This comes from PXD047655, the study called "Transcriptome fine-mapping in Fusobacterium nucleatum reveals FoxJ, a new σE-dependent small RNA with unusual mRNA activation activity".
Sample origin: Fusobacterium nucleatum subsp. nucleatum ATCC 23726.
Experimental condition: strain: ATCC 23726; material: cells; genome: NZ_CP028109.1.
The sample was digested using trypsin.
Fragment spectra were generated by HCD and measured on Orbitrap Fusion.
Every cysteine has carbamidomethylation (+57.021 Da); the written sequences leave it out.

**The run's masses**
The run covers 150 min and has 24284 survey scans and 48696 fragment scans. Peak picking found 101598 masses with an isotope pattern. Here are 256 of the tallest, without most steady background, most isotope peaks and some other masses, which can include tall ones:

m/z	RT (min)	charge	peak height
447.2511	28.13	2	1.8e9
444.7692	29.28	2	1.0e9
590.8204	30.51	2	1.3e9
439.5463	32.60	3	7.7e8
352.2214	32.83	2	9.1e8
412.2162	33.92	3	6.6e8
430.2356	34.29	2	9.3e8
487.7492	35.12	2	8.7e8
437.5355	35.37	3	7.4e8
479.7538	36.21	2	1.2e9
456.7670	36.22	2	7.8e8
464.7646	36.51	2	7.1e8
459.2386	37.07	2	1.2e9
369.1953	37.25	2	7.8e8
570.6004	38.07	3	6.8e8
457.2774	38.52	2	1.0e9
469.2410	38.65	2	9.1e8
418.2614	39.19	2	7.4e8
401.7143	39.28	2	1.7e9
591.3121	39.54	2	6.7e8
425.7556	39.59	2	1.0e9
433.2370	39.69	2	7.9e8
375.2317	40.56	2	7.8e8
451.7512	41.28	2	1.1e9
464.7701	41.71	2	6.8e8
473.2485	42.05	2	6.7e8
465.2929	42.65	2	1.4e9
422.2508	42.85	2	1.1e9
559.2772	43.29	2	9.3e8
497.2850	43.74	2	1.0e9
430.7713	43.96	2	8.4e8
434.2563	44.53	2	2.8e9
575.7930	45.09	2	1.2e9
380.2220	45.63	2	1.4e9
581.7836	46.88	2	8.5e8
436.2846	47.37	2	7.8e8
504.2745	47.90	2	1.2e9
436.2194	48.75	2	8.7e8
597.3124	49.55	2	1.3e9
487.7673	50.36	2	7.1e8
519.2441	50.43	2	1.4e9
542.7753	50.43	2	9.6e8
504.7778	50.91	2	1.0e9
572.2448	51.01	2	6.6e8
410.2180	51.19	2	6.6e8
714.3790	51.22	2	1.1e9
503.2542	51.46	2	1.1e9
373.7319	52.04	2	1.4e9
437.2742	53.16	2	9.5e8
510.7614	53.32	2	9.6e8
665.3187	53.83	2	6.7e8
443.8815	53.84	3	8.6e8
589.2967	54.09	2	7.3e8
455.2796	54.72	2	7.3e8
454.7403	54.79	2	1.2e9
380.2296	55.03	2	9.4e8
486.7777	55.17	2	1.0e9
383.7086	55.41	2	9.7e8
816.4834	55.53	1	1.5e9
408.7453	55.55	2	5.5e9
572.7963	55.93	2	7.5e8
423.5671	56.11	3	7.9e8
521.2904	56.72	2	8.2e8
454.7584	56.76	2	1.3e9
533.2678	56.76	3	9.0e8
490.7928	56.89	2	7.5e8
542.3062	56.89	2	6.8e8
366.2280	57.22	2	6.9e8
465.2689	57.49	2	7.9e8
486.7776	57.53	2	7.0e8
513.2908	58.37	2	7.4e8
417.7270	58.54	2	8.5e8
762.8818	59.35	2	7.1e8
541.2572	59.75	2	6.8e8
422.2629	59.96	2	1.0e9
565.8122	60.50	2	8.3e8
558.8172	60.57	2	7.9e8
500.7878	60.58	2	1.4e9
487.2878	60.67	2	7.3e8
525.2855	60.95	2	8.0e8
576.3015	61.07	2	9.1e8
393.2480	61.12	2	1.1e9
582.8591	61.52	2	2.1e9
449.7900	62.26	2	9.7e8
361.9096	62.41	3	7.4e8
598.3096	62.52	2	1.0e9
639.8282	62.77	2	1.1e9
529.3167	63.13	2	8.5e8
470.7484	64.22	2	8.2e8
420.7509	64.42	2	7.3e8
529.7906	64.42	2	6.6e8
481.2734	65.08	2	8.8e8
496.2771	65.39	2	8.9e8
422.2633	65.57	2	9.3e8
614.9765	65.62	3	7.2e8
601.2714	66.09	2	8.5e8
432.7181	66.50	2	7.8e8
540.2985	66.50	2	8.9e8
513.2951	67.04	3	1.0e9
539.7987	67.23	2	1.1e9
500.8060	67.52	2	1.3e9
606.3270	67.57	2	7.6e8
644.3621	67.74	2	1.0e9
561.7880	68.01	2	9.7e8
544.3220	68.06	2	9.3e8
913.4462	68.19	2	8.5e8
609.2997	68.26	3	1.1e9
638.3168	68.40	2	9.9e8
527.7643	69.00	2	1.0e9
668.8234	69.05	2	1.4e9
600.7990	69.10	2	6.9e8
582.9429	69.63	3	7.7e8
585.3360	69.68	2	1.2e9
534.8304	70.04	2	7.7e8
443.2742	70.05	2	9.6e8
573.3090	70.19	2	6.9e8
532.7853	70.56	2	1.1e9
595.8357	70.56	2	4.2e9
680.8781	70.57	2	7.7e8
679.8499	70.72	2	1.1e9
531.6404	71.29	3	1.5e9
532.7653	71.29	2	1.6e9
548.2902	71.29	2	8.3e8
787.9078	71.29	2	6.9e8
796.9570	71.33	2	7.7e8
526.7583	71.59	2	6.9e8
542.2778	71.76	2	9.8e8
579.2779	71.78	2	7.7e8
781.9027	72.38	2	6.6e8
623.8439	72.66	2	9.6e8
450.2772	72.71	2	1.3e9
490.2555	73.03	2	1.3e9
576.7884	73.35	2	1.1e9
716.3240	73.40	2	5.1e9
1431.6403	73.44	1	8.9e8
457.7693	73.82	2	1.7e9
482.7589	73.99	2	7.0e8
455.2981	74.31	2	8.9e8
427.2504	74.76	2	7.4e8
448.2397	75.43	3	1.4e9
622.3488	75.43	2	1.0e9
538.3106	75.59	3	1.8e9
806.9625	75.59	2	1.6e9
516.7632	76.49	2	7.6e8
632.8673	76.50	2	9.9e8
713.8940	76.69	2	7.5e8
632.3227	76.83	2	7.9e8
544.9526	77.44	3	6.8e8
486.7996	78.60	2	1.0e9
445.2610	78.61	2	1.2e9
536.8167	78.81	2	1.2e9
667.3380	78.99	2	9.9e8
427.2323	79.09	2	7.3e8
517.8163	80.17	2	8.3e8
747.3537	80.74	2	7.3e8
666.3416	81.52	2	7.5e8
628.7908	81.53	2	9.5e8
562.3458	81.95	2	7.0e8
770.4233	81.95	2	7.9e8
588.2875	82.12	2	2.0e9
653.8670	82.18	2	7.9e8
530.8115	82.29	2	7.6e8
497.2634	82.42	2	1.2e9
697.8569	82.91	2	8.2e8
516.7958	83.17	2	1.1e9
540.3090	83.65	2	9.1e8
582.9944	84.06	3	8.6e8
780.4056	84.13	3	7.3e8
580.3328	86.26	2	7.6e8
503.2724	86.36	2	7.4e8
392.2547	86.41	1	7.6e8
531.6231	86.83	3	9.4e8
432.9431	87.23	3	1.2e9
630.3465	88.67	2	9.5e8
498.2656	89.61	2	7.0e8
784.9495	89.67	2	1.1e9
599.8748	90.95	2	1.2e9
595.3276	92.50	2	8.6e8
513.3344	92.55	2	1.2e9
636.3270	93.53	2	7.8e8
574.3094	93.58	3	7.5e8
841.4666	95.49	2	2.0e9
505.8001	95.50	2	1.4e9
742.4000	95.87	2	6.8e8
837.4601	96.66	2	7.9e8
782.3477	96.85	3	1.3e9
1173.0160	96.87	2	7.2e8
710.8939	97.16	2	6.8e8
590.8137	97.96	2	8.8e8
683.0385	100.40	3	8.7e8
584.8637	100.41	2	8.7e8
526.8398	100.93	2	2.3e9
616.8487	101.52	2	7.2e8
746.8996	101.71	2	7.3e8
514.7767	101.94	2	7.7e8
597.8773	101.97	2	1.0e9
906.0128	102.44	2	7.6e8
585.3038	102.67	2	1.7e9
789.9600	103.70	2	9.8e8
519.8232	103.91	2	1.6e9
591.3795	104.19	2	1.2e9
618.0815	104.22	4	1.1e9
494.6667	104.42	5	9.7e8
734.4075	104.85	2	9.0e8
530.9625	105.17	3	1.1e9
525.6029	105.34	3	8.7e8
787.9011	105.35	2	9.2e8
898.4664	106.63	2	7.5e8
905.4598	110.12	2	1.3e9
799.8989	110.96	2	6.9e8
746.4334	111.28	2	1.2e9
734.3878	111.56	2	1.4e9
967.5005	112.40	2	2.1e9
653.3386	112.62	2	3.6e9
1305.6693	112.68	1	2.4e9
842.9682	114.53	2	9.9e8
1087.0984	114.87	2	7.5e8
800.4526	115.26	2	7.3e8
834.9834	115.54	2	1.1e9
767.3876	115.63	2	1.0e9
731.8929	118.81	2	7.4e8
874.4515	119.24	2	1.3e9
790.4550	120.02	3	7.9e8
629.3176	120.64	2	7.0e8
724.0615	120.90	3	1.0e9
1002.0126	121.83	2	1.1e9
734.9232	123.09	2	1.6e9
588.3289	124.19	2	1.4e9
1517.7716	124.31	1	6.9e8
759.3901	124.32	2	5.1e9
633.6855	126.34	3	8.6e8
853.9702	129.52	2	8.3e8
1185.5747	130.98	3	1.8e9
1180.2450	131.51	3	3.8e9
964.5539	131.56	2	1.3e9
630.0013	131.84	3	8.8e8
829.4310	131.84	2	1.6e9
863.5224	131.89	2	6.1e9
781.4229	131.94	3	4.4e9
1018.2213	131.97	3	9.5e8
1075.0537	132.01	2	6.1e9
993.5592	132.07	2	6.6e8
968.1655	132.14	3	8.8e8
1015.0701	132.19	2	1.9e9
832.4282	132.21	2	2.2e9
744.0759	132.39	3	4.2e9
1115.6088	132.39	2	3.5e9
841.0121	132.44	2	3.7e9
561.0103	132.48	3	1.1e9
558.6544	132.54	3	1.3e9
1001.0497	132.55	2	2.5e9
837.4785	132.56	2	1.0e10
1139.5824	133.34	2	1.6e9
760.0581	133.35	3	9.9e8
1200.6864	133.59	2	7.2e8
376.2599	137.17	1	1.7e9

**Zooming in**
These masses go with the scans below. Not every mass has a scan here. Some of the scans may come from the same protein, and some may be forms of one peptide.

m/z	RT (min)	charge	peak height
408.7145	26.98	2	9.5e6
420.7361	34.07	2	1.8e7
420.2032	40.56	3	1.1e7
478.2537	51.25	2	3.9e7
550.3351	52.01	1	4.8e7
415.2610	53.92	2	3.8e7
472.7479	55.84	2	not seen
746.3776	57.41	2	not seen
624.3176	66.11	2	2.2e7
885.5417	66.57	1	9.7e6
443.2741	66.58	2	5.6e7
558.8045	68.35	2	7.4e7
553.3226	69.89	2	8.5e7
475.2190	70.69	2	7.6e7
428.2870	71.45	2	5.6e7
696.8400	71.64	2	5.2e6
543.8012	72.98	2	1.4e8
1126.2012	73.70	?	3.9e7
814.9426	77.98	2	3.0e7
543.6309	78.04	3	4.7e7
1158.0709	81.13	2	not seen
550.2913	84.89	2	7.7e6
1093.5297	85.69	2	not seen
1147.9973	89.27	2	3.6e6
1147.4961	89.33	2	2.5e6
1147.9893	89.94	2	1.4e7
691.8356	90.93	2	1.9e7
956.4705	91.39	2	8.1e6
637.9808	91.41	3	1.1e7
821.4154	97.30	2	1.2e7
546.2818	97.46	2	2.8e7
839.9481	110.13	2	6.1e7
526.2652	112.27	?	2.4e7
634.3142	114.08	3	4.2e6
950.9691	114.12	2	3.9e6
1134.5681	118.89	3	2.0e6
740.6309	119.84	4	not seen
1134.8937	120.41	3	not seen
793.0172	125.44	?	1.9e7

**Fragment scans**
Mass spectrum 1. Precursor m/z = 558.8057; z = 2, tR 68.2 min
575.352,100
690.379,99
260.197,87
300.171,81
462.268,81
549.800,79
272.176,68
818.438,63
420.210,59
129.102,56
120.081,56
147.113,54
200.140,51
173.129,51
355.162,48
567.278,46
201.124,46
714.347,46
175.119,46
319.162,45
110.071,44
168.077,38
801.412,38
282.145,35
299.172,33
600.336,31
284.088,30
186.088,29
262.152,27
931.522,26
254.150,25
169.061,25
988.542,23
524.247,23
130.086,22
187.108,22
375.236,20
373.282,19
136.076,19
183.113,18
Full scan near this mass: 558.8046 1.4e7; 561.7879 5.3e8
Putative peptide: QGLQDLSISR
Reliability: 0.99
Interpreted peaks:
b2-H2O	168.077
b2-NH3	169.061
int(LS-CO)	173.129
y1	175.119
int(LS-H2O)	183.113
b2	186.088
int(LS)	201.124
y2	262.152
b3-NH3	282.145
b3	299.172
y3	375.236
y4	462.268
b5-H2O	524.247
prec-H2O²⁺	549.800
y5	575.352
y6	690.379
y7-NH3	801.412
y7	818.438
y8	931.522
y9	988.542

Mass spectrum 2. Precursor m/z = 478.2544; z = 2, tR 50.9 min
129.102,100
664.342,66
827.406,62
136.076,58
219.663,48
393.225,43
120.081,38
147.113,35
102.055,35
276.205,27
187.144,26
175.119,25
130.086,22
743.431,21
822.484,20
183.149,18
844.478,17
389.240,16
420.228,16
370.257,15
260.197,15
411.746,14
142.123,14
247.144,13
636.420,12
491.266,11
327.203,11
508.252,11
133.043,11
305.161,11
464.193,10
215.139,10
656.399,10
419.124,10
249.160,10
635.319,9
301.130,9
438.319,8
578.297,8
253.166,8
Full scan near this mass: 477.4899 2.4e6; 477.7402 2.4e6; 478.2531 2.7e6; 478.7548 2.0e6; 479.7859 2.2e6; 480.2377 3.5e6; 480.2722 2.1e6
Putative peptide: KYGVDAFR
Reliability: 0.99
Interpreted peaks:
immonium F	120.081
immonium Y	136.076
y1	175.119
y2-NH3	305.161
y3	393.225
y4	508.252
y6	664.342
y7	827.406

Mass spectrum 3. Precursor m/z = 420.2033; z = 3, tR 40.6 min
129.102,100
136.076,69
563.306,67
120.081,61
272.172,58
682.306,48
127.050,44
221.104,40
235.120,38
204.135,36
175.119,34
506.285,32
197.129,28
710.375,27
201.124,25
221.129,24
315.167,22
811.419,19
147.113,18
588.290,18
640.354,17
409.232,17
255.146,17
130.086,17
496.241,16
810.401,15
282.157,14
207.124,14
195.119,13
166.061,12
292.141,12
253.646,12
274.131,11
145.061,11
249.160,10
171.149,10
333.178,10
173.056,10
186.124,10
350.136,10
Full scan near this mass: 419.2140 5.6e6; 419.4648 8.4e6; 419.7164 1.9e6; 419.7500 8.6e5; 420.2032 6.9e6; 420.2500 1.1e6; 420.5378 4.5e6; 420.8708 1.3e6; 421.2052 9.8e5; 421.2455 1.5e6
Putative peptide: GDIYKGEYEGK
Reliability: 0.99
Interpreted peaks:
y1-H2O	129.102
y1-NH3	130.086
immonium Y	136.076
a2	145.061
y1	147.113
b2	173.056
y2-H2O	186.124
y2	204.135
y3-H2O	315.167
y3	333.178
int(GEY)	350.136
y4	496.241
y6	682.306
y7	810.401

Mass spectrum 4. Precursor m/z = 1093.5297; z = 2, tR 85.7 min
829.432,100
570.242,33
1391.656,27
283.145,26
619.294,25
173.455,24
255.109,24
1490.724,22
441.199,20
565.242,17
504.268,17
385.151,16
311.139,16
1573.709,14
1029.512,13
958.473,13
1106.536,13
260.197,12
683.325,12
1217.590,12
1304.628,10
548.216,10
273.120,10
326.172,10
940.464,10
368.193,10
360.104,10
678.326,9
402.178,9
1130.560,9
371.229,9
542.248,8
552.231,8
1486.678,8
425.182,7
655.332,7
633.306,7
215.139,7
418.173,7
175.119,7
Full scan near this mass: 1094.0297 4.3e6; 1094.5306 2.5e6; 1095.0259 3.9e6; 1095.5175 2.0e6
Putative peptide: YFNGTIVSSSTAEPIDDEIK
Reliability: 0.99
Interpreted peaks:
int(TI)	215.139
int(NGT-H2O)	255.109
y2	260.197
int(NGT)	273.120
a2	283.145
b2	311.139
int(PID)	326.172
int(DDE)	360.104
y3-H2O	371.229
b3	425.182
int(PIDD)	441.199
y4	504.268
b5-H2O	565.242
int(PIDDE)	570.242
y5	619.294
b6-H2O	678.326
int(PIDDEI)	683.325
y7	829.432
y8-H2O	940.464
y8	958.473
y9	1029.512
y10	1130.560
y11	1217.590
y12	1304.628
y13	1391.656
y14	1490.724

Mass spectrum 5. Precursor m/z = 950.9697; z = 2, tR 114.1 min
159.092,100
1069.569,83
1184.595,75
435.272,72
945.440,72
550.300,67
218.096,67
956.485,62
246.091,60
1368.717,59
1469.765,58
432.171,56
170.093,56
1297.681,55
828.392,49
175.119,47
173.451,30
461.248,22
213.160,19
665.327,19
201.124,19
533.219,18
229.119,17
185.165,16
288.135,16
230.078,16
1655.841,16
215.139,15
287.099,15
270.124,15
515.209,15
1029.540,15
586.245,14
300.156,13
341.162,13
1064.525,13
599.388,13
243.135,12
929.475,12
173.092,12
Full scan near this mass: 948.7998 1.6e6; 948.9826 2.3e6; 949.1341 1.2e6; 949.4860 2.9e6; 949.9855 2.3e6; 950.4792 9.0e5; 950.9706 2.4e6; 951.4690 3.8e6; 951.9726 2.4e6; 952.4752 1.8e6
Putative peptide: NMWTALDIKYDDFIR
Reliability: 0.99
Interpreted peaks:
immonium W	159.092
int(TA)	173.092
y1	175.119
int(LD-CO)	201.124
a2	218.096
int(LD)	229.119
b2	246.091
int(WT-H2O)	270.124
int(WT)	288.135
int(ALD)	300.156
b3	432.171
y3	435.272
b4-H2O	515.209
b4	533.219
y4	550.300
b5-H2O	586.245
y5	665.327
y6	828.392
y7	956.485
y8	1069.569
y9	1184.595
y10	1297.681
y11	1368.717
y12	1469.765
y13	1655.841

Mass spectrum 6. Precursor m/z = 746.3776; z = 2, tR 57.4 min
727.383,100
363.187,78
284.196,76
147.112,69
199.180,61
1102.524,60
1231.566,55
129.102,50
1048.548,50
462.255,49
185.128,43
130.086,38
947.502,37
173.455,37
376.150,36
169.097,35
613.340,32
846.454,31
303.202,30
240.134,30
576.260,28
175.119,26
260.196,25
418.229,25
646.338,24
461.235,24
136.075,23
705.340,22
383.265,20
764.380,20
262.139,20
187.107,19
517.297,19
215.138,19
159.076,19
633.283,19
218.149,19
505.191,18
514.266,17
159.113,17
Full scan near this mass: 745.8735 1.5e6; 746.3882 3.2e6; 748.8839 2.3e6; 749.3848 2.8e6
Putative peptide: SRGNVVNPYDEIK as its M+1 isotope
Reliability: 0.90
Interpreted peaks:
y1-H2O	129.102
y1-NH3	130.086
immonium Y	136.075
y1	147.112
y2	260.196
int(PYD)	376.150
int(PYDE)	505.191
b6	613.340
b7	727.383
y6	764.380
b10	1102.524
b11	1231.566

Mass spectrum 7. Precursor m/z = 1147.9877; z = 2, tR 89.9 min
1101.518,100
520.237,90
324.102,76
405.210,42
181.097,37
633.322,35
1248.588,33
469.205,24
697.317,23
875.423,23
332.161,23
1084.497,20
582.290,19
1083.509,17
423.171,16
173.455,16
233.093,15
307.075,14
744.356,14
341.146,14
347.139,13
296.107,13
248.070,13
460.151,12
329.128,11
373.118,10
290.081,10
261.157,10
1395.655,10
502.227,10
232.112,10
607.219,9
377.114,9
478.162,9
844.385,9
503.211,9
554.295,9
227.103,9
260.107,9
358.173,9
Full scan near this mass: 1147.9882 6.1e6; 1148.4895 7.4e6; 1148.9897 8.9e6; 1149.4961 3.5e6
Putative peptide: YCVSCETFFPENQLN[+0.9840]GSNK
Reliability: 0.99
Interpreted peaks:
int(PE)	227.103
int(CV-CO)	232.112
int(SC)	248.070
int(CV)	260.107
y2	261.157
int(CE)	290.081
a2	296.107
b2	324.102
int(CVS-H2O)	329.128
int(PEN)	341.146
int(CVS)	347.139
int(SCE)	377.114
y4	405.210
b3	423.171
int(PENQ)	469.205
int(SCET)	478.162
y5-H2O	502.227
y5-NH3	503.211
y5	520.237
int(PENQL)	582.290
y6	633.322
int(PENQLN[+0.9840])	697.317
y7-NH3	744.356
y8	875.423
y10-H2O	1083.509
y10-NH3	1084.497
y10	1101.518
y11	1248.588
y12	1395.655

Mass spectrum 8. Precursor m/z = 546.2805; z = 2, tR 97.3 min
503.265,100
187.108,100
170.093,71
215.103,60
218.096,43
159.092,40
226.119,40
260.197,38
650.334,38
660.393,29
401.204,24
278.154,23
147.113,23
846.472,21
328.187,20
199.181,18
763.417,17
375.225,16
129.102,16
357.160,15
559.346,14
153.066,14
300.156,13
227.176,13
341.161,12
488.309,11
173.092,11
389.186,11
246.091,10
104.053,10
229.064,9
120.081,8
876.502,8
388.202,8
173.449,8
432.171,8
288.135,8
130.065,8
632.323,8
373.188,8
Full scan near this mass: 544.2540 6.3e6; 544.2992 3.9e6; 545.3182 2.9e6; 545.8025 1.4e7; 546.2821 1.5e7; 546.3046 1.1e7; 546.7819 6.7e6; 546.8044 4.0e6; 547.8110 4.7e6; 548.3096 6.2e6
Relative to scan 5, this peptide measures about 809.38 Da lighter. Shared peaks include scan 5's b2 and b3. Moved by the same mass: scan 5's y8 to 260.197 (y2 here), y9 to 375.225 (y3 here), y10 to 488.309 (y4 here), y11 to 559.346 (y5 here), y12 to 660.393 (y6 here).
Putative peptide: NMWTALDIK
Reliability: 0.99
Interpreted peaks:
immonium M	104.053
y1-H2O	129.102
y1	147.113
immonium W	159.092
a2	218.096
b2-NH3	229.064
b2	246.091
y2	260.197
int(ALD)	300.156
y3	375.225
int(TALD)	401.204
b3	432.171
y4	488.309
y5	559.346
y6	660.393
y7	846.472

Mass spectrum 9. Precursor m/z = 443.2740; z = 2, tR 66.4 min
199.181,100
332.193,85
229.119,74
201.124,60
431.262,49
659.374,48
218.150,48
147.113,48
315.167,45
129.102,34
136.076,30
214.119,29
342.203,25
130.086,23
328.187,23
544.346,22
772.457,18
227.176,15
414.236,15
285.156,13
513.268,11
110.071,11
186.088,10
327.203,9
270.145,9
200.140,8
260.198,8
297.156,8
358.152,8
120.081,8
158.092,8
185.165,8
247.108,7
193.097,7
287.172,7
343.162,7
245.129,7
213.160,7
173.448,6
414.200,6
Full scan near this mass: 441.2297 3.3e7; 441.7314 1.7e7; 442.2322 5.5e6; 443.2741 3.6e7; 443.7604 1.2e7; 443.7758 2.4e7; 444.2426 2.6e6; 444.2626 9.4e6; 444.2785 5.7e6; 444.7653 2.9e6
Putative peptide: ILDIVNAK
Reliability: 0.99
Interpreted peaks:
y1-H2O	129.102
y1-NH3	130.086
y1	147.113
int(NA-CO)	158.092
int(IV-CO)	185.165
int(NA)	186.088
a2	199.181
y2-H2O	200.140
y2-NH3	201.124
int(IV)	213.160
int(VN)	214.119
y2	218.150
b2	227.176
int(LD)	229.119
int(VNA)	285.156
y3-NH3	315.167
int(IVN)	327.203
int(DIV)	328.187
y3	332.193
b3	342.203
y4-NH3	414.236
y4	431.262
y5	544.346
y6	659.374
y7	772.457

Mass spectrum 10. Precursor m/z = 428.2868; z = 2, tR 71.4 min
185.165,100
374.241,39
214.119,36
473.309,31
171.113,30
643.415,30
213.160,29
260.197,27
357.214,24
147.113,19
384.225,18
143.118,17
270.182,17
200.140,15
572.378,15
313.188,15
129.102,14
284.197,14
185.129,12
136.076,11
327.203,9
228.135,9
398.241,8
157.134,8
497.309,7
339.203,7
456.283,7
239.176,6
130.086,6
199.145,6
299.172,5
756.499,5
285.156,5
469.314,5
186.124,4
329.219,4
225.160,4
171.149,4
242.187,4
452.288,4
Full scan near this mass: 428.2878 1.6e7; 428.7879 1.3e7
Putative peptide: VLAVVNLK
Reliability: 0.99
Interpreted peaks:
y1-H2O	129.102
y1-NH3	130.086
int(AV-CO)	143.118
y1	147.113
int(LA-CO)	157.134
int(AV)	171.113
int(VV-CO)	171.149
int(LA)	185.129
a2	185.165
int(VN-CO)	186.124
int(VV)	199.145
int(NL-CO)	200.140
b2	213.160
int(VN)	214.119
int(NL)	228.135
y2-H2O	242.187
y2	260.197
int(AVV)	270.182
b3	284.197
int(VVN)	313.188
int(VNL)	327.203
y3-NH3	357.214
y3	374.241
int(AVVN)	384.225
y4-NH3	456.283
y4	473.309
y5	572.378
y6	643.415
y7	756.499

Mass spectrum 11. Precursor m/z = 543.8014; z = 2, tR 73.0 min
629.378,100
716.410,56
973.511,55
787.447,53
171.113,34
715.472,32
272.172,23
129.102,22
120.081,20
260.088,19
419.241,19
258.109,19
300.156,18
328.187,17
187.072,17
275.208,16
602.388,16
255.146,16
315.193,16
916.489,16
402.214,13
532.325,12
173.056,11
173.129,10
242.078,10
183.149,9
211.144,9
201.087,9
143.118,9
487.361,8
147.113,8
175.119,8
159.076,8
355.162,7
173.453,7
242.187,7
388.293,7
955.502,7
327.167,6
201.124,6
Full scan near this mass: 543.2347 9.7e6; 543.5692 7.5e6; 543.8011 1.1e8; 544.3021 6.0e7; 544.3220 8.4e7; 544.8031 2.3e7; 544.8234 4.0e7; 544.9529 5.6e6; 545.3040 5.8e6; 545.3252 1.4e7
Putative peptide: LGEASPIFPR
Reliability: 0.99
Interpreted peaks:
immonium F	120.081
a2	143.118
int(AS)	159.076
b2	171.113
y1	175.119
int(PI-CO)	183.149
int(GE)	187.072
int(EA)	201.087
int(PI)	211.144
y2-NH3	255.146
int(GEA)	258.109
y2	272.172
b3	300.156
y5²⁺	315.193
y3-NH3	402.214
y3	419.241
y4	532.325
y5	629.378
y6	716.410
y7	787.447
y8	916.489
y9-H2O	955.502
y9	973.511

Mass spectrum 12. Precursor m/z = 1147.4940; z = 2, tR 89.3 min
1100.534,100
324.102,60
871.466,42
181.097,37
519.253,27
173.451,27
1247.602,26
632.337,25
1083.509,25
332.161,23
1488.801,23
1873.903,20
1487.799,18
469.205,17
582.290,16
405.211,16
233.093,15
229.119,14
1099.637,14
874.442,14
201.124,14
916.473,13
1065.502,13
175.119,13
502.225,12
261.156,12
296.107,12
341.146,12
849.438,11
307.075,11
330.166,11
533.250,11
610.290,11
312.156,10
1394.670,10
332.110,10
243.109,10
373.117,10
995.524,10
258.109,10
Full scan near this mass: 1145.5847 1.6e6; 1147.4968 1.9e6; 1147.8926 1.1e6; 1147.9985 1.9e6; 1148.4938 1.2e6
Against scan 7, this peptide measures about 0.99 Da lighter. Recurring here: scan 7's b2, y2 and y4. Shifted by that mass: scan 7's y5 to 519.253, y6 to 632.337, y8 to 874.442, y10 to 1100.534, y11 to 1247.602.
Putative peptide: YCVSCETFFPENQLNGSNK
Reliability: 0.99
Interpreted peaks:
int(NQ)	243.109
y2	261.156
a2	296.107
b2	324.102
int(PEN)	341.146
y4	405.211
int(PENQ)	469.205
y5-NH3	502.225
y5	519.253
int(PENQL)	582.290
y6	632.337
y8	874.442
y10-NH3	1083.509
y10	1100.534
y11	1247.602
y12	1394.670

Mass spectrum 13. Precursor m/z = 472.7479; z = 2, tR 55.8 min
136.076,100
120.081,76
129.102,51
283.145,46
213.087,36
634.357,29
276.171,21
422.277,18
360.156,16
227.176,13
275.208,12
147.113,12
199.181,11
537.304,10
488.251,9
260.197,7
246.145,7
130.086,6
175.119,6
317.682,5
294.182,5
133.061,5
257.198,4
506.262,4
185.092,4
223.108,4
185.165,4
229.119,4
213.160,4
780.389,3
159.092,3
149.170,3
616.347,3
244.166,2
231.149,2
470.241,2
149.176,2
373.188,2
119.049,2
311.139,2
Putative peptide: FYPDFKK
Reliability: 0.90
Interpreted peaks:
immonium F	120.081
y1-H2O	129.102
y1-NH3	130.086
immonium Y	136.076
y1	147.113
int(PD-CO)	185.092
int(PD)	213.087
y2-H2O	257.198
y2	275.208
int(FK)	276.171
a2	283.145
b2	311.139
y5²⁺	317.682
int(PDF)	360.156
y3	422.277
int(PDFK)	488.251
y4	537.304
y5-H2O	616.347
y5	634.357
y6-NH3	780.389

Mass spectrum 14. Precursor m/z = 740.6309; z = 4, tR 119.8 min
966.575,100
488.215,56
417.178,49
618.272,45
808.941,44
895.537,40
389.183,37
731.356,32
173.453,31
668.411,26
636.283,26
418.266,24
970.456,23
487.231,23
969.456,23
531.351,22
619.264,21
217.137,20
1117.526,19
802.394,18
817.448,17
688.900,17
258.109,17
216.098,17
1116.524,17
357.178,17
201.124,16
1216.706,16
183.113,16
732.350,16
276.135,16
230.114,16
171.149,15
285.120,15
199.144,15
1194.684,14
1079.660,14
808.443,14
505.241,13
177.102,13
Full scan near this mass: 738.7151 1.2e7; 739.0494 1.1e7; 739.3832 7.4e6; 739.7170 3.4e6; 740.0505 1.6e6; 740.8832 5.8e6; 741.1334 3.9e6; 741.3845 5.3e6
Putative peptide: no confident match

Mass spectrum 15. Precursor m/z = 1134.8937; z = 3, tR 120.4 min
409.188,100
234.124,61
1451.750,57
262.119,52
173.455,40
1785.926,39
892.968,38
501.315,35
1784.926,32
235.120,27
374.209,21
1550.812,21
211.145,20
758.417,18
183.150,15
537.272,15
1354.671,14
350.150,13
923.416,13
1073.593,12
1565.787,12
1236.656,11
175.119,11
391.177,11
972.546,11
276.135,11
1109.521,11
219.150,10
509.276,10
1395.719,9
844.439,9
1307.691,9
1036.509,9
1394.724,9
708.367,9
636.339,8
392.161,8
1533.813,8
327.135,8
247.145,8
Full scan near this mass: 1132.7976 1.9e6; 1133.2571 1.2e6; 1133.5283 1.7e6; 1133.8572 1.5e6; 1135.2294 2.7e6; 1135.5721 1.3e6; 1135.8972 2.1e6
Putative peptide: NFFVSTPIYYVN[+0.9840]GDPHVGSAYTTIAADVINR
Reliability: 0.90
Interpreted peaks:
y1	175.119
int(PI-CO)	183.150
int(PI)	211.145
int(FV-CO)	219.150
a2	234.124
int(PH)	235.120
int(FV)	247.145
b2	262.119
int(YY)	327.135
int(PIY)	374.209
b3-H2O	391.177
b3-NH3	392.161
b3	409.188
y4	501.315
int(PIYY)	537.272
int(PIYYV)	636.339
y7	758.417
y16²⁺	844.439
y17²⁺	892.968
y9	972.546
y20²⁺	1036.509
y10	1073.593
y11	1236.656
y12	1307.691
y13	1394.724
y13 13C	1395.719
y14	1451.750
y15	1550.812
y17	1784.926
y17 13C	1785.926

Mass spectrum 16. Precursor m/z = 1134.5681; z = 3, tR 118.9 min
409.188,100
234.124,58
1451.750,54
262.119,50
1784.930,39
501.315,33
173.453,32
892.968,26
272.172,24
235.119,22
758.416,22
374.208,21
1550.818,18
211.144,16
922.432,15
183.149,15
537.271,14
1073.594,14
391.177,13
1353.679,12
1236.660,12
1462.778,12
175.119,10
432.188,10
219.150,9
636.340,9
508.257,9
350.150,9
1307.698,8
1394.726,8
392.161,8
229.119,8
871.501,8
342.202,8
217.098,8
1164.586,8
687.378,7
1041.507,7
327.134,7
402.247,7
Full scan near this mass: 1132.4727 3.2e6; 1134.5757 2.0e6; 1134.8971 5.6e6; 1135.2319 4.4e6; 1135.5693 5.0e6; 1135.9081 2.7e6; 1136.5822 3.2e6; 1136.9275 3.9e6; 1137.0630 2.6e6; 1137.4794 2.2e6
Against scan 15, this peptide measures about 0.98 Da lighter. Shared peaks include scan 15's y10, y11, y12, y13, y14, y15, y17 and y17²⁺.
Putative peptide: NFFVSTPIYYVNGDPHVGSAYTTIAADVINR
Reliability: 0.99
Interpreted peaks:
y1	175.119
int(PI-CO)	183.149
int(PI)	211.144
a2	234.124
int(PH)	235.119
b2	262.119
int(YY)	327.134
int(PIY)	374.208
b3-H2O	391.177
b3-NH3	392.161
y3	402.247
b3	409.188
y4	501.315
b4	508.257
int(PIYY)	537.271
int(PIYYV)	636.340
y6	687.378
y7	758.416
y8	871.501
y17²⁺	892.968
y10	1073.594
y11	1236.660
y12	1307.698
y25²⁺	1353.679
y13	1394.726
y14	1451.750
y15	1550.818
y17	1784.930

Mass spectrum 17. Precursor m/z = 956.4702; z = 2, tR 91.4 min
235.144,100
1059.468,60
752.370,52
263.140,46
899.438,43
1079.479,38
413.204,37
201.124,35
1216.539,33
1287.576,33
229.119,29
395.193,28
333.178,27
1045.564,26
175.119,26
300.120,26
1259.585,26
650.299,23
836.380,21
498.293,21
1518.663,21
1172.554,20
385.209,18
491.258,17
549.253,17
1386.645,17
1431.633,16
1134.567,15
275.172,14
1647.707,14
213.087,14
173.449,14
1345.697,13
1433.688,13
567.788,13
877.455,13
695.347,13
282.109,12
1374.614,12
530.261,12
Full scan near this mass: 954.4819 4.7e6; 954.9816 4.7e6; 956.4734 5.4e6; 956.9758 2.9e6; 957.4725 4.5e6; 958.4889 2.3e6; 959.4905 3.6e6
Putative peptide: LPDSIVAHGWWTSEGEK
Reliability: 0.99
Interpreted peaks:
int(PDS-H2O)	282.109
int(PDS)	300.120
y3	333.178
a4	385.209
b4-H2O	395.193
b4	413.204
y5	549.253
y6	650.299
y7	836.380
y9	1079.479
y10	1216.539
y11	1287.576
y12	1386.645

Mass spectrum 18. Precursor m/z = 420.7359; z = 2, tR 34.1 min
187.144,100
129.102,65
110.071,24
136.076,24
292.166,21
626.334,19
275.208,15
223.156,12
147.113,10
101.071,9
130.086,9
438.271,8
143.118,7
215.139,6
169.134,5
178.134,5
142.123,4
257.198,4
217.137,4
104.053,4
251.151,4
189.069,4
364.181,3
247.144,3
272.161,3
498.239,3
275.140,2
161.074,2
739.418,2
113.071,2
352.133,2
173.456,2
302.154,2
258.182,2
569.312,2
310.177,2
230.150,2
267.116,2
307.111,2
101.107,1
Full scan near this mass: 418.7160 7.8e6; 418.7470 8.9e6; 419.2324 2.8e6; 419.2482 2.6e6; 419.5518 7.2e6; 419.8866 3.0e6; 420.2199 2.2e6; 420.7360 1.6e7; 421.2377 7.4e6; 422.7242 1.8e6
Putative peptide: TLGMYKK
Reliability: 0.99
Interpreted peaks:
immonium K	101.107
immonium M	104.053
y1-H2O	129.102
y1-NH3	130.086
immonium Y	136.076
y1	147.113
int(GM-CO)	161.074
a2	187.144
int(GM)	189.069
b2	215.139
y2-H2O	257.198
y2-NH3	258.182
b3	272.161
y2	275.208
int(YK)	292.166
int(LGM)	302.154
int(GMY)	352.133
y3	438.271
y4	569.312
y5	626.334
y6	739.418

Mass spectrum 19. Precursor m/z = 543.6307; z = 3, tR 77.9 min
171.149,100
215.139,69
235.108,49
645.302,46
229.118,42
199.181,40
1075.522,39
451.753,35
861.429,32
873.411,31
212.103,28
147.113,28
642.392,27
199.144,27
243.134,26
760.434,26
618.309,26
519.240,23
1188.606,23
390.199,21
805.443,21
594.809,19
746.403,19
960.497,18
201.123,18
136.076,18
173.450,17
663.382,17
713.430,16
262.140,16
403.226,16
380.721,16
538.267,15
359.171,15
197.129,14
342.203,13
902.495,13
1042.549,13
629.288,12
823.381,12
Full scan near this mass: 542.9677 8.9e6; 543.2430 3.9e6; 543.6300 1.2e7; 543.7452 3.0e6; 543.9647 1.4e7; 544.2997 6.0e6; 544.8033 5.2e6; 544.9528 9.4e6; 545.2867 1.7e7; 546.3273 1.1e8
Putative peptide: VVEILDVDKVEGADK
Reliability: 0.99
Interpreted peaks:
y1	147.113
a2	171.149
b2	199.144
y2	262.140
int(VEI)	342.203
y4	390.199
y5	519.240
y10²⁺	538.267
y11²⁺	594.809
y6	618.309
y7	746.403
y8	861.429
y9	960.497
y10	1075.522
y11	1188.606

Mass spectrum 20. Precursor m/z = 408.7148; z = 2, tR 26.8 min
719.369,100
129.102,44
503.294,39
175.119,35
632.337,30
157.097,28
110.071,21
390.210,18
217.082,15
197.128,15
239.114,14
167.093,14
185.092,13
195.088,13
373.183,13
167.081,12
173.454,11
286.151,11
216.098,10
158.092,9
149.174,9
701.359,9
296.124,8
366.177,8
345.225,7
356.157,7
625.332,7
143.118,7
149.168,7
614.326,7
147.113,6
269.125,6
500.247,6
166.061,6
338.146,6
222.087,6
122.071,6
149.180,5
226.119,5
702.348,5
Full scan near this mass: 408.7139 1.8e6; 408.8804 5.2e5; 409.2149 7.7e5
Putative peptide: no peptide assigned

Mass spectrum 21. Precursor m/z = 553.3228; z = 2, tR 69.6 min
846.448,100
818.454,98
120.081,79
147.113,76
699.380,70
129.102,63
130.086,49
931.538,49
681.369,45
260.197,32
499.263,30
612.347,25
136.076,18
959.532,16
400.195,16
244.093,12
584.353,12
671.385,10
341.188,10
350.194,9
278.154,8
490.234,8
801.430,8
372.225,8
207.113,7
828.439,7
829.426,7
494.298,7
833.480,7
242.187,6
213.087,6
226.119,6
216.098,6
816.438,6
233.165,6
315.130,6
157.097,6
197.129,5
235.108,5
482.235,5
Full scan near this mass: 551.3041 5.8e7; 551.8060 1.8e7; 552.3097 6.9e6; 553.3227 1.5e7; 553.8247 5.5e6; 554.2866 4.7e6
Putative peptide: RNEVISFIK
Reliability: 0.99
Interpreted peaks:
immonium F	120.081
y1-H2O	129.102
y1-NH3	130.086
y1	147.113
int(SF-CO)	207.113
int(NE-CO)	216.098
int(SF)	235.108
y2-H2O	242.187
int(NE)	244.093
y2	260.197
b6-H2O²⁺	341.188
b6²⁺	350.194
b3	400.195
b4-NH3	482.235
y4	494.298
b4	499.263
a5	584.353
b5	612.347
a6	671.385
b6-H2O	681.369
b6	699.380
a7	818.454
b7-H2O	828.439
b7-NH3	829.426
b7	846.448
a8	931.538
b8	959.532

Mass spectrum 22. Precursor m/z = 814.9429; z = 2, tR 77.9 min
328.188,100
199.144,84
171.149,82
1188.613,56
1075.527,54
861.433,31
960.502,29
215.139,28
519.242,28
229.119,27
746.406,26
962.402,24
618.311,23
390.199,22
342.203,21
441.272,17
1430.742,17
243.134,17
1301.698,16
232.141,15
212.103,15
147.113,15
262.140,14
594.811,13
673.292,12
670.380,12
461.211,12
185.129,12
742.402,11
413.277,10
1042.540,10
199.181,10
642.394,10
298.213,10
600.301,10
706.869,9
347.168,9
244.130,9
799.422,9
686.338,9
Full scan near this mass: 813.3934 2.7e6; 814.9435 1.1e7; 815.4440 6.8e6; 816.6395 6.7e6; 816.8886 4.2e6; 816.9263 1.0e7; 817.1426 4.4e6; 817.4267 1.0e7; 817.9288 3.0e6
Same neutral mass as scan 19, at another charge and at about the same time. The peaks in common include that scan's y5, y6, y7, y8, y9, y10, y11 and y11²⁺.
Putative peptide: VVEILDVDKVEGADK
Reliability: 0.99
Interpreted peaks:
y1	147.113
a2	171.149
b2	199.144
int(EI-CO)	215.139
int(VE)	229.119
int(EI)	243.134
y2-H2O	244.130
y2	262.140
b3	328.188
int(VEI)	342.203
y4	390.199
a4	413.277
b4	441.272
y5	519.242
y11²⁺	594.811
y6-H2O	600.301
y6	618.311
y13-H2O²⁺	706.869
y7	746.406
y8	861.433
y9	960.502
y10	1075.527
y11	1188.613
y12	1301.698
y13	1430.742

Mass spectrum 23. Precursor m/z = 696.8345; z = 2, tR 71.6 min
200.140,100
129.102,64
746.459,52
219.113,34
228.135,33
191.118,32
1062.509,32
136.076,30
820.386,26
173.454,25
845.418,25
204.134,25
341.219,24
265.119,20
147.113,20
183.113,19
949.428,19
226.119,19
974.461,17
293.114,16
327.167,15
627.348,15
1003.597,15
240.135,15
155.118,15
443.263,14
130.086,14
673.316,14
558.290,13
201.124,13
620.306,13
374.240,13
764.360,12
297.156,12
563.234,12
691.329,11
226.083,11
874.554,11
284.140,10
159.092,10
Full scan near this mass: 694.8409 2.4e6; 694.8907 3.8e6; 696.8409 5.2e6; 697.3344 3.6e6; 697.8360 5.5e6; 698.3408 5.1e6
Putative peptide: QNGFTPQAWTDK
Reliability: 0.90
Interpreted peaks:
y1-H2O	129.102
y1-NH3	130.086
y1	147.113
immonium W	159.092
b2-NH3	226.083
y5	620.306
y7	845.418

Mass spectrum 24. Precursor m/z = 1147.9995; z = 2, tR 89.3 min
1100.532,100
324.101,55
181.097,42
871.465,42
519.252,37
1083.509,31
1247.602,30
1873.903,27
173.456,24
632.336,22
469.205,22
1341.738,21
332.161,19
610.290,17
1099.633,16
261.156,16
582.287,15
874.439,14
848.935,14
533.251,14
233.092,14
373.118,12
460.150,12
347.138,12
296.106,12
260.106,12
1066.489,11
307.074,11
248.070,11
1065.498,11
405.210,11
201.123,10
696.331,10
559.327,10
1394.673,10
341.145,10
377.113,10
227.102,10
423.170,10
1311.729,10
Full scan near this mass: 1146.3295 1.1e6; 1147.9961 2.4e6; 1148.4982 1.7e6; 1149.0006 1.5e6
Putative peptide: YCVSCETFFPENQLNGSNK as its M+1 isotope
Reliability: 0.99
Interpreted peaks:
int(PE)	227.102
int(SC)	248.070
int(CV)	260.106
y2	261.156
a2	296.106
b2	324.101
int(PEN)	341.145
int(CVS)	347.138
int(SCE)	377.113
y4	405.210
b3	423.170
int(PENQ)	469.205
y5	519.252
int(PENQL)	582.287
y6	632.336
int(PENQLN)	696.331
y8	874.439
y10-NH3	1083.509
y10	1100.532
y11	1247.602
y12	1394.673

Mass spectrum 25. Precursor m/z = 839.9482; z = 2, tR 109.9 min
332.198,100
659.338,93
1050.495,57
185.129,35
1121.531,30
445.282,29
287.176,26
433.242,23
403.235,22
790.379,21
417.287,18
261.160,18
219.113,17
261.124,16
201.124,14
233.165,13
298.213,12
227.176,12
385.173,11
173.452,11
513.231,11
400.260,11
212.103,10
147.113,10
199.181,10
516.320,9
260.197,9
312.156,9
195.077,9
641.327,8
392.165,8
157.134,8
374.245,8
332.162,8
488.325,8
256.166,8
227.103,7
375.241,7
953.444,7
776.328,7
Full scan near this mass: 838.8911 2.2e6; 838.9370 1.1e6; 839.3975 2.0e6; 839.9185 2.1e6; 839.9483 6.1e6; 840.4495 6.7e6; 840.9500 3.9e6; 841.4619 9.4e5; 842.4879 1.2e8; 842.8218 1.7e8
Putative peptide: IAFLIAPYMPESAQK
Reliability: 0.99
Interpreted peaks:
y1	147.113
a2	157.134
b2	185.129
int(LI-CO)	199.181
int(AF)	219.113
int(PE)	227.103
int(LI)	227.176
int(FL-CO)	233.165
int(PY)	261.124
int(FL)	261.160
int(LIA)	298.213
int(APY)	332.162
b3	332.198
int(FLI)	374.245
int(PESA)	385.173
int(PYM)	392.165
a4	417.287
y4	433.242
b4	445.282
int(PESAQ)	513.231
y6-H2O	641.327
y6	659.338
y7	790.379
y8	953.444
y9	1050.495
y10	1121.531

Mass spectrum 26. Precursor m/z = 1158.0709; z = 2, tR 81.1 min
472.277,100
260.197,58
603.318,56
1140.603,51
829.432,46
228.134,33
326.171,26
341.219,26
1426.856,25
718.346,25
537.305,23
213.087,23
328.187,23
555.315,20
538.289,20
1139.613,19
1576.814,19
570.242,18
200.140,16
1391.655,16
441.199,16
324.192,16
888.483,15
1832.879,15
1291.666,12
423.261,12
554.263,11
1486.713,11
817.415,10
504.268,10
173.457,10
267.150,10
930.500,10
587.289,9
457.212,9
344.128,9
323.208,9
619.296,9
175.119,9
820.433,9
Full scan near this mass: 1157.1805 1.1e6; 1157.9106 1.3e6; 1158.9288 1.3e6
Compared with scan 4, this peptide measures about 129.08 Da heavier. Recurring here: that scan's y2, y4, y5, y7 and y13. Shifted by that mass: that scan's b3 to 554.263 (b4 here).
Putative peptide: KYFN[+0.9840]GTIVSSSTAEPIDDEIK
Reliability: 0.85
Other candidates: none of these [0.15]
Interpreted peaks:
y2	260.197
y4	504.268
b4	554.263
y5	619.296
y7	829.432
y13	1391.655
b14	1486.713

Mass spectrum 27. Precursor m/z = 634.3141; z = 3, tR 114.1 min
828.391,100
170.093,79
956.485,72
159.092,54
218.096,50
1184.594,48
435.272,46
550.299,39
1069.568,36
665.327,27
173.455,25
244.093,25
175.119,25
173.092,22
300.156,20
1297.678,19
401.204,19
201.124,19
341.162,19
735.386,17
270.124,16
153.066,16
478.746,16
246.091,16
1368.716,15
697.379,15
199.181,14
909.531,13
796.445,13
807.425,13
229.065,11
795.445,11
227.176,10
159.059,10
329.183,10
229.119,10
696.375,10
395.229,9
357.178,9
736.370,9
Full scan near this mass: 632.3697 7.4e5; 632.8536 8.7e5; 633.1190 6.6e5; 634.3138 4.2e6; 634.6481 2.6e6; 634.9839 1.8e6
Same neutral mass as scan 5, in a different charge state and at about the same time. Recurring here: that scan's y4, y5, y6, y7, y8, y9, y10 and y11.
Putative peptide: NMWTALDIKYDDFIR
Reliability: 0.99
Interpreted peaks:
immonium W	159.092
int(TA)	173.092
y1	175.119
int(LD-CO)	201.124
a2	218.096
b2-NH3	229.065
int(LD)	229.119
b2	246.091
int(ALD)	300.156
int(TALD)	401.204
y3	435.272
y7²⁺	478.746
y4	550.299
y5	665.327
y12²⁺	735.386
y6	828.391
y7	956.485
y8	1069.568
y9	1184.594
y10	1297.678
y11	1368.716

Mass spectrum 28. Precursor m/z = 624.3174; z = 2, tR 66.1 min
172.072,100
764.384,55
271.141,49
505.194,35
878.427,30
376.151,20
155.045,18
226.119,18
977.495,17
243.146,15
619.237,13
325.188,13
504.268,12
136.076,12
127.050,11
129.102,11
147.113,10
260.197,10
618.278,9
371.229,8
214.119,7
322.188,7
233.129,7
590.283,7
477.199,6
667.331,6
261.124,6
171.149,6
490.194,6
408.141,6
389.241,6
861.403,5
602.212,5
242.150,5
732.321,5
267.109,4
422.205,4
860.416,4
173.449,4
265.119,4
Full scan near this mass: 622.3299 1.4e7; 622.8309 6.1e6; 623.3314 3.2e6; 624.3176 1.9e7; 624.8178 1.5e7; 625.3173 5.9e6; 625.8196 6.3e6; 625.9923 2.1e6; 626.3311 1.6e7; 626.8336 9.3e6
Putative peptide: GNVVNPYDEIK
Reliability: 0.99
Interpreted peaks:
y1-H2O	129.102
immonium Y	136.076
y1	147.113
b2-NH3	155.045
b2	172.072
int(NV)	214.119
int(PY-CO)	233.129
a3	243.146
y2	260.197
int(PY)	261.124
b3	271.141
y3-H2O	371.229
int(PYD)	376.151
y3	389.241
int(YDE)	408.141
int(NPYD)	490.194
y4	504.268
int(PYDE)	505.194
int(PYDEI)	618.278
y5	667.331
y6	764.384
y7-H2O	860.416
y7-NH3	861.403
y7	878.427
y8	977.495

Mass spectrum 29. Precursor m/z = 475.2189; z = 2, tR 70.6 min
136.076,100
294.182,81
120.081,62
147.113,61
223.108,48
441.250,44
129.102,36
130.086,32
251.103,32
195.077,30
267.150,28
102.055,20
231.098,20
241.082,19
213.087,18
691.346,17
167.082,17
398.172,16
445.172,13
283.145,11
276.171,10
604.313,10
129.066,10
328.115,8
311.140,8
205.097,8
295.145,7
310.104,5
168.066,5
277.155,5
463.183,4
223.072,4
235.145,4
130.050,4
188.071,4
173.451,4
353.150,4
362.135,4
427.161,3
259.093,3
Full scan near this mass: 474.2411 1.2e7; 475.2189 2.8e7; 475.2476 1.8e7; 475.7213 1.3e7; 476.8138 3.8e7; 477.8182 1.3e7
Putative peptide: EESYFFK
Reliability: 0.99
Interpreted peaks:
a1	102.055
immonium F	120.081
y1-H2O	129.102
y1-NH3	130.086
immonium Y	136.076
y1	147.113
int(SY-CO)	223.108
a2	231.098
b2-H2O	241.082
int(SY)	251.103
b2	259.093
int(FF-CO)	267.150
y2-H2O	276.171
y2-NH3	277.155
int(YF-CO)	283.145
y2	294.182
int(FF)	295.145
int(YF)	311.140
b3-H2O	328.115
int(SYF)	398.172
y3	441.250
y4	604.313
y5	691.346

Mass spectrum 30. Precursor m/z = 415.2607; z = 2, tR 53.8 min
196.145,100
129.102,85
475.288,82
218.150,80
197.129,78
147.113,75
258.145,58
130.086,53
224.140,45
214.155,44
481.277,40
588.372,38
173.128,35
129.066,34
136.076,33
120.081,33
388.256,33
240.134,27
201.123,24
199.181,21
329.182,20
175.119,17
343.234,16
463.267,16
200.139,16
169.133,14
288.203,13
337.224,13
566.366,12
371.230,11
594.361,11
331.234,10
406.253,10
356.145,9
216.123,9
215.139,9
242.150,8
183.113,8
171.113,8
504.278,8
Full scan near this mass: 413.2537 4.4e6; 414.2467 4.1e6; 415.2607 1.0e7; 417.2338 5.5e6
Putative peptide: QIISGLAK
Reliability: 0.99
Interpreted peaks:
y1-H2O	129.102
y1-NH3	130.086
y1	147.113
int(GL)	171.113
y2-H2O	200.139
y2-NH3	201.123
a2	214.155
y2	218.150
b2-H2O	224.140
int(ISG-H2O)	240.134
b2	242.150
int(ISG)	258.145
int(SGLA)	329.182
y3	331.234
b3-H2O	337.224
y4-NH3	371.230
y4	388.256
prec-H2O²⁺	406.253
y5	475.288
b5-H2O	481.277
y6	588.372
b6-H2O	594.361

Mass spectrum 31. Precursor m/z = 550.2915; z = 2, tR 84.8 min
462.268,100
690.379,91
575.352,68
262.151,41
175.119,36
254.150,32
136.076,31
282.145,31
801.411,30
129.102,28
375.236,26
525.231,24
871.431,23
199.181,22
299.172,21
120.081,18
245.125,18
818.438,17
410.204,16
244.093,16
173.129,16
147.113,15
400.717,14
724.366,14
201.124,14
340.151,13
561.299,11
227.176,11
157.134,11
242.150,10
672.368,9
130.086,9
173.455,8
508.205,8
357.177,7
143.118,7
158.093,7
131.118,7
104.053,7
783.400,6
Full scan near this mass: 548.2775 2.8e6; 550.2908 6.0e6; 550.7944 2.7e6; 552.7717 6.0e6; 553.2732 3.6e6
Relative to scan 1, the neutral mass is about 17.03 Da lighter. The peaks in common include scan 1's y1, y2, y3, y4, y5, y6 and y7. Shifted by that mass: that scan's b3 to 282.145.
Putative peptide: [-17.0265]-QGLQDLSISR
Reliability: 0.99
Interpreted peaks:
y1-NH3	158.093
int(LS-CO)	173.129
y1	175.119
int(LS)	201.124
int(LQ)	242.150
int(QD)	244.093
y2-NH3	245.125
a3	254.150
y2	262.151
b3	282.145
int(GLQ)	299.172
int(LQD)	357.177
y3	375.236
y7-H2O²⁺	400.717
b4	410.204
y4	462.268
b5-NH3	508.205
b5	525.231
y5	575.352
y6-H2O	672.368
y6	690.379
y7-NH3	801.411
y7	818.438

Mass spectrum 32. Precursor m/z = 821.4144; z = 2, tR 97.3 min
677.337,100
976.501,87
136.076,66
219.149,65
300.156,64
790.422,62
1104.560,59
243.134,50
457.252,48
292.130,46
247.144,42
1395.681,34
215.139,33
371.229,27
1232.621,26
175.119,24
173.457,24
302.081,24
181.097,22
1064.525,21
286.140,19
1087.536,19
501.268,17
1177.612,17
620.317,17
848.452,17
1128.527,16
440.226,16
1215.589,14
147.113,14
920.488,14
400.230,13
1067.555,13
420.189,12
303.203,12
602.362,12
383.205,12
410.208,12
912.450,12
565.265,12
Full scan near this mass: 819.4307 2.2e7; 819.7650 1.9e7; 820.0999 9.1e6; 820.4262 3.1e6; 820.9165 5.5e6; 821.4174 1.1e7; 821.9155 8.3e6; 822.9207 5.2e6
Putative peptide: FVYQQWLGYGPQR
Reliability: 0.99
Interpreted peaks:
immonium Y	136.076
y1	175.119
a2	219.149
b2	247.144
int(YQ)	292.130
y3-NH3	383.205
y3	400.230
b3	410.208
int(YQQ)	420.189
y4-NH3	440.226
y4	457.252
y5	620.317
y6	677.337
y7	790.422
y8	976.501
y9-NH3	1087.536
y9	1104.560
y10-NH3	1215.589
y10	1232.621
y11	1395.681

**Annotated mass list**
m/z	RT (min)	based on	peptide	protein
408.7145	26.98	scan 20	not assigned	-
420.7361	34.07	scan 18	TLGMYKK	metG
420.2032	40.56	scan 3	GDIYKGEYEGK	metG
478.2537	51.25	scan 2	KYGVDAFR	metG
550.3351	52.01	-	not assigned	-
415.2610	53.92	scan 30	QIISGLAK	metG
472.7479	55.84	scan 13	FYPDFKK	metG
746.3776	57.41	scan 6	SRGNVVNPYDEIK as its M+1 isotope	metG
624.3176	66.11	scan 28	GNVVNPYDEIK	metG
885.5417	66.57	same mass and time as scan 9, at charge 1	ILDIVNAK	metG
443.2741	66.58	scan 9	ILDIVNAK	metG
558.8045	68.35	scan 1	QGLQDLSISR	metG
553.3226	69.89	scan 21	RNEVISFIK	metG
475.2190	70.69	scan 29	EESYFFK	metG
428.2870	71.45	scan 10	VLAVVNLK	metG
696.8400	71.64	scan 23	QNGFTPQAWTDK	metG
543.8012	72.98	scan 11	LGEASPIFPR	metG
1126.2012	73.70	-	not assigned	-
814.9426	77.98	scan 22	VVEILDVDKVEGADK	metG
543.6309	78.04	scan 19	VVEILDVDKVEGADK	metG
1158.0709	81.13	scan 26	KYFN[+0.9840]GTIVSSSTAEPIDDEIK	a variant or close relative of metG
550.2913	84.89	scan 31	[-17.0265]-QGLQDLSISR	metG
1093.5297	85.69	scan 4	YFNGTIVSSSTAEPIDDEIK	a variant or close relative of metG
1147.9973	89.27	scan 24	YCVSCETFFPENQLNGSNK as its M+1 isotope	metG
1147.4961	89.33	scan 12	YCVSCETFFPENQLNGSNK	metG
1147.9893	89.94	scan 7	YCVSCETFFPENQLN[+0.9840]GSNK	metG
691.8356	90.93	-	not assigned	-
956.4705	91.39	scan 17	LPDSIVAHGWWTSEGEK	metG
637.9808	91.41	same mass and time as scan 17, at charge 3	LPDSIVAHGWWTSEGEK	metG
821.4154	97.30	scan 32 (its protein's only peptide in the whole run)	FVYQQWLGYGPQR	Glycosyltransferase, group 2 family protein (D5RFS9) (rests on one peptide)
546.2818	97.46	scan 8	NMWTALDIK	a variant or close relative of metG
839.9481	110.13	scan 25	IAFLIAPYMPESAQK	metG
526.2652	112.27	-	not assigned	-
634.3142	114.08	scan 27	NMWTALDIKYDDFIR	a variant or close relative of metG
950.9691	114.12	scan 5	NMWTALDIKYDDFIR	a variant or close relative of metG
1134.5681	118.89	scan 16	NFFVSTPIYYVNGDPHVGSAYTTIAADVINR	metG
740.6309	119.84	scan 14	not assigned	-
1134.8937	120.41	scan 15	NFFVSTPIYYVN[+0.9840]GDPHVGSAYTTIAADVINR	metG
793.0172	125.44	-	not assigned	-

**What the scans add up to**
- Scans 1, 2, 3, 4, 5, 6, 7, 8, 9, 10, 11, 12, 13, 15, 16, 17, 18, 19, 21, 22, 23, 24, 25, 26, 27, 28, 29, 30 and 31: 23 peptides of Methionine--tRNA ligase (metG, Q8RE57) or of its close relatives.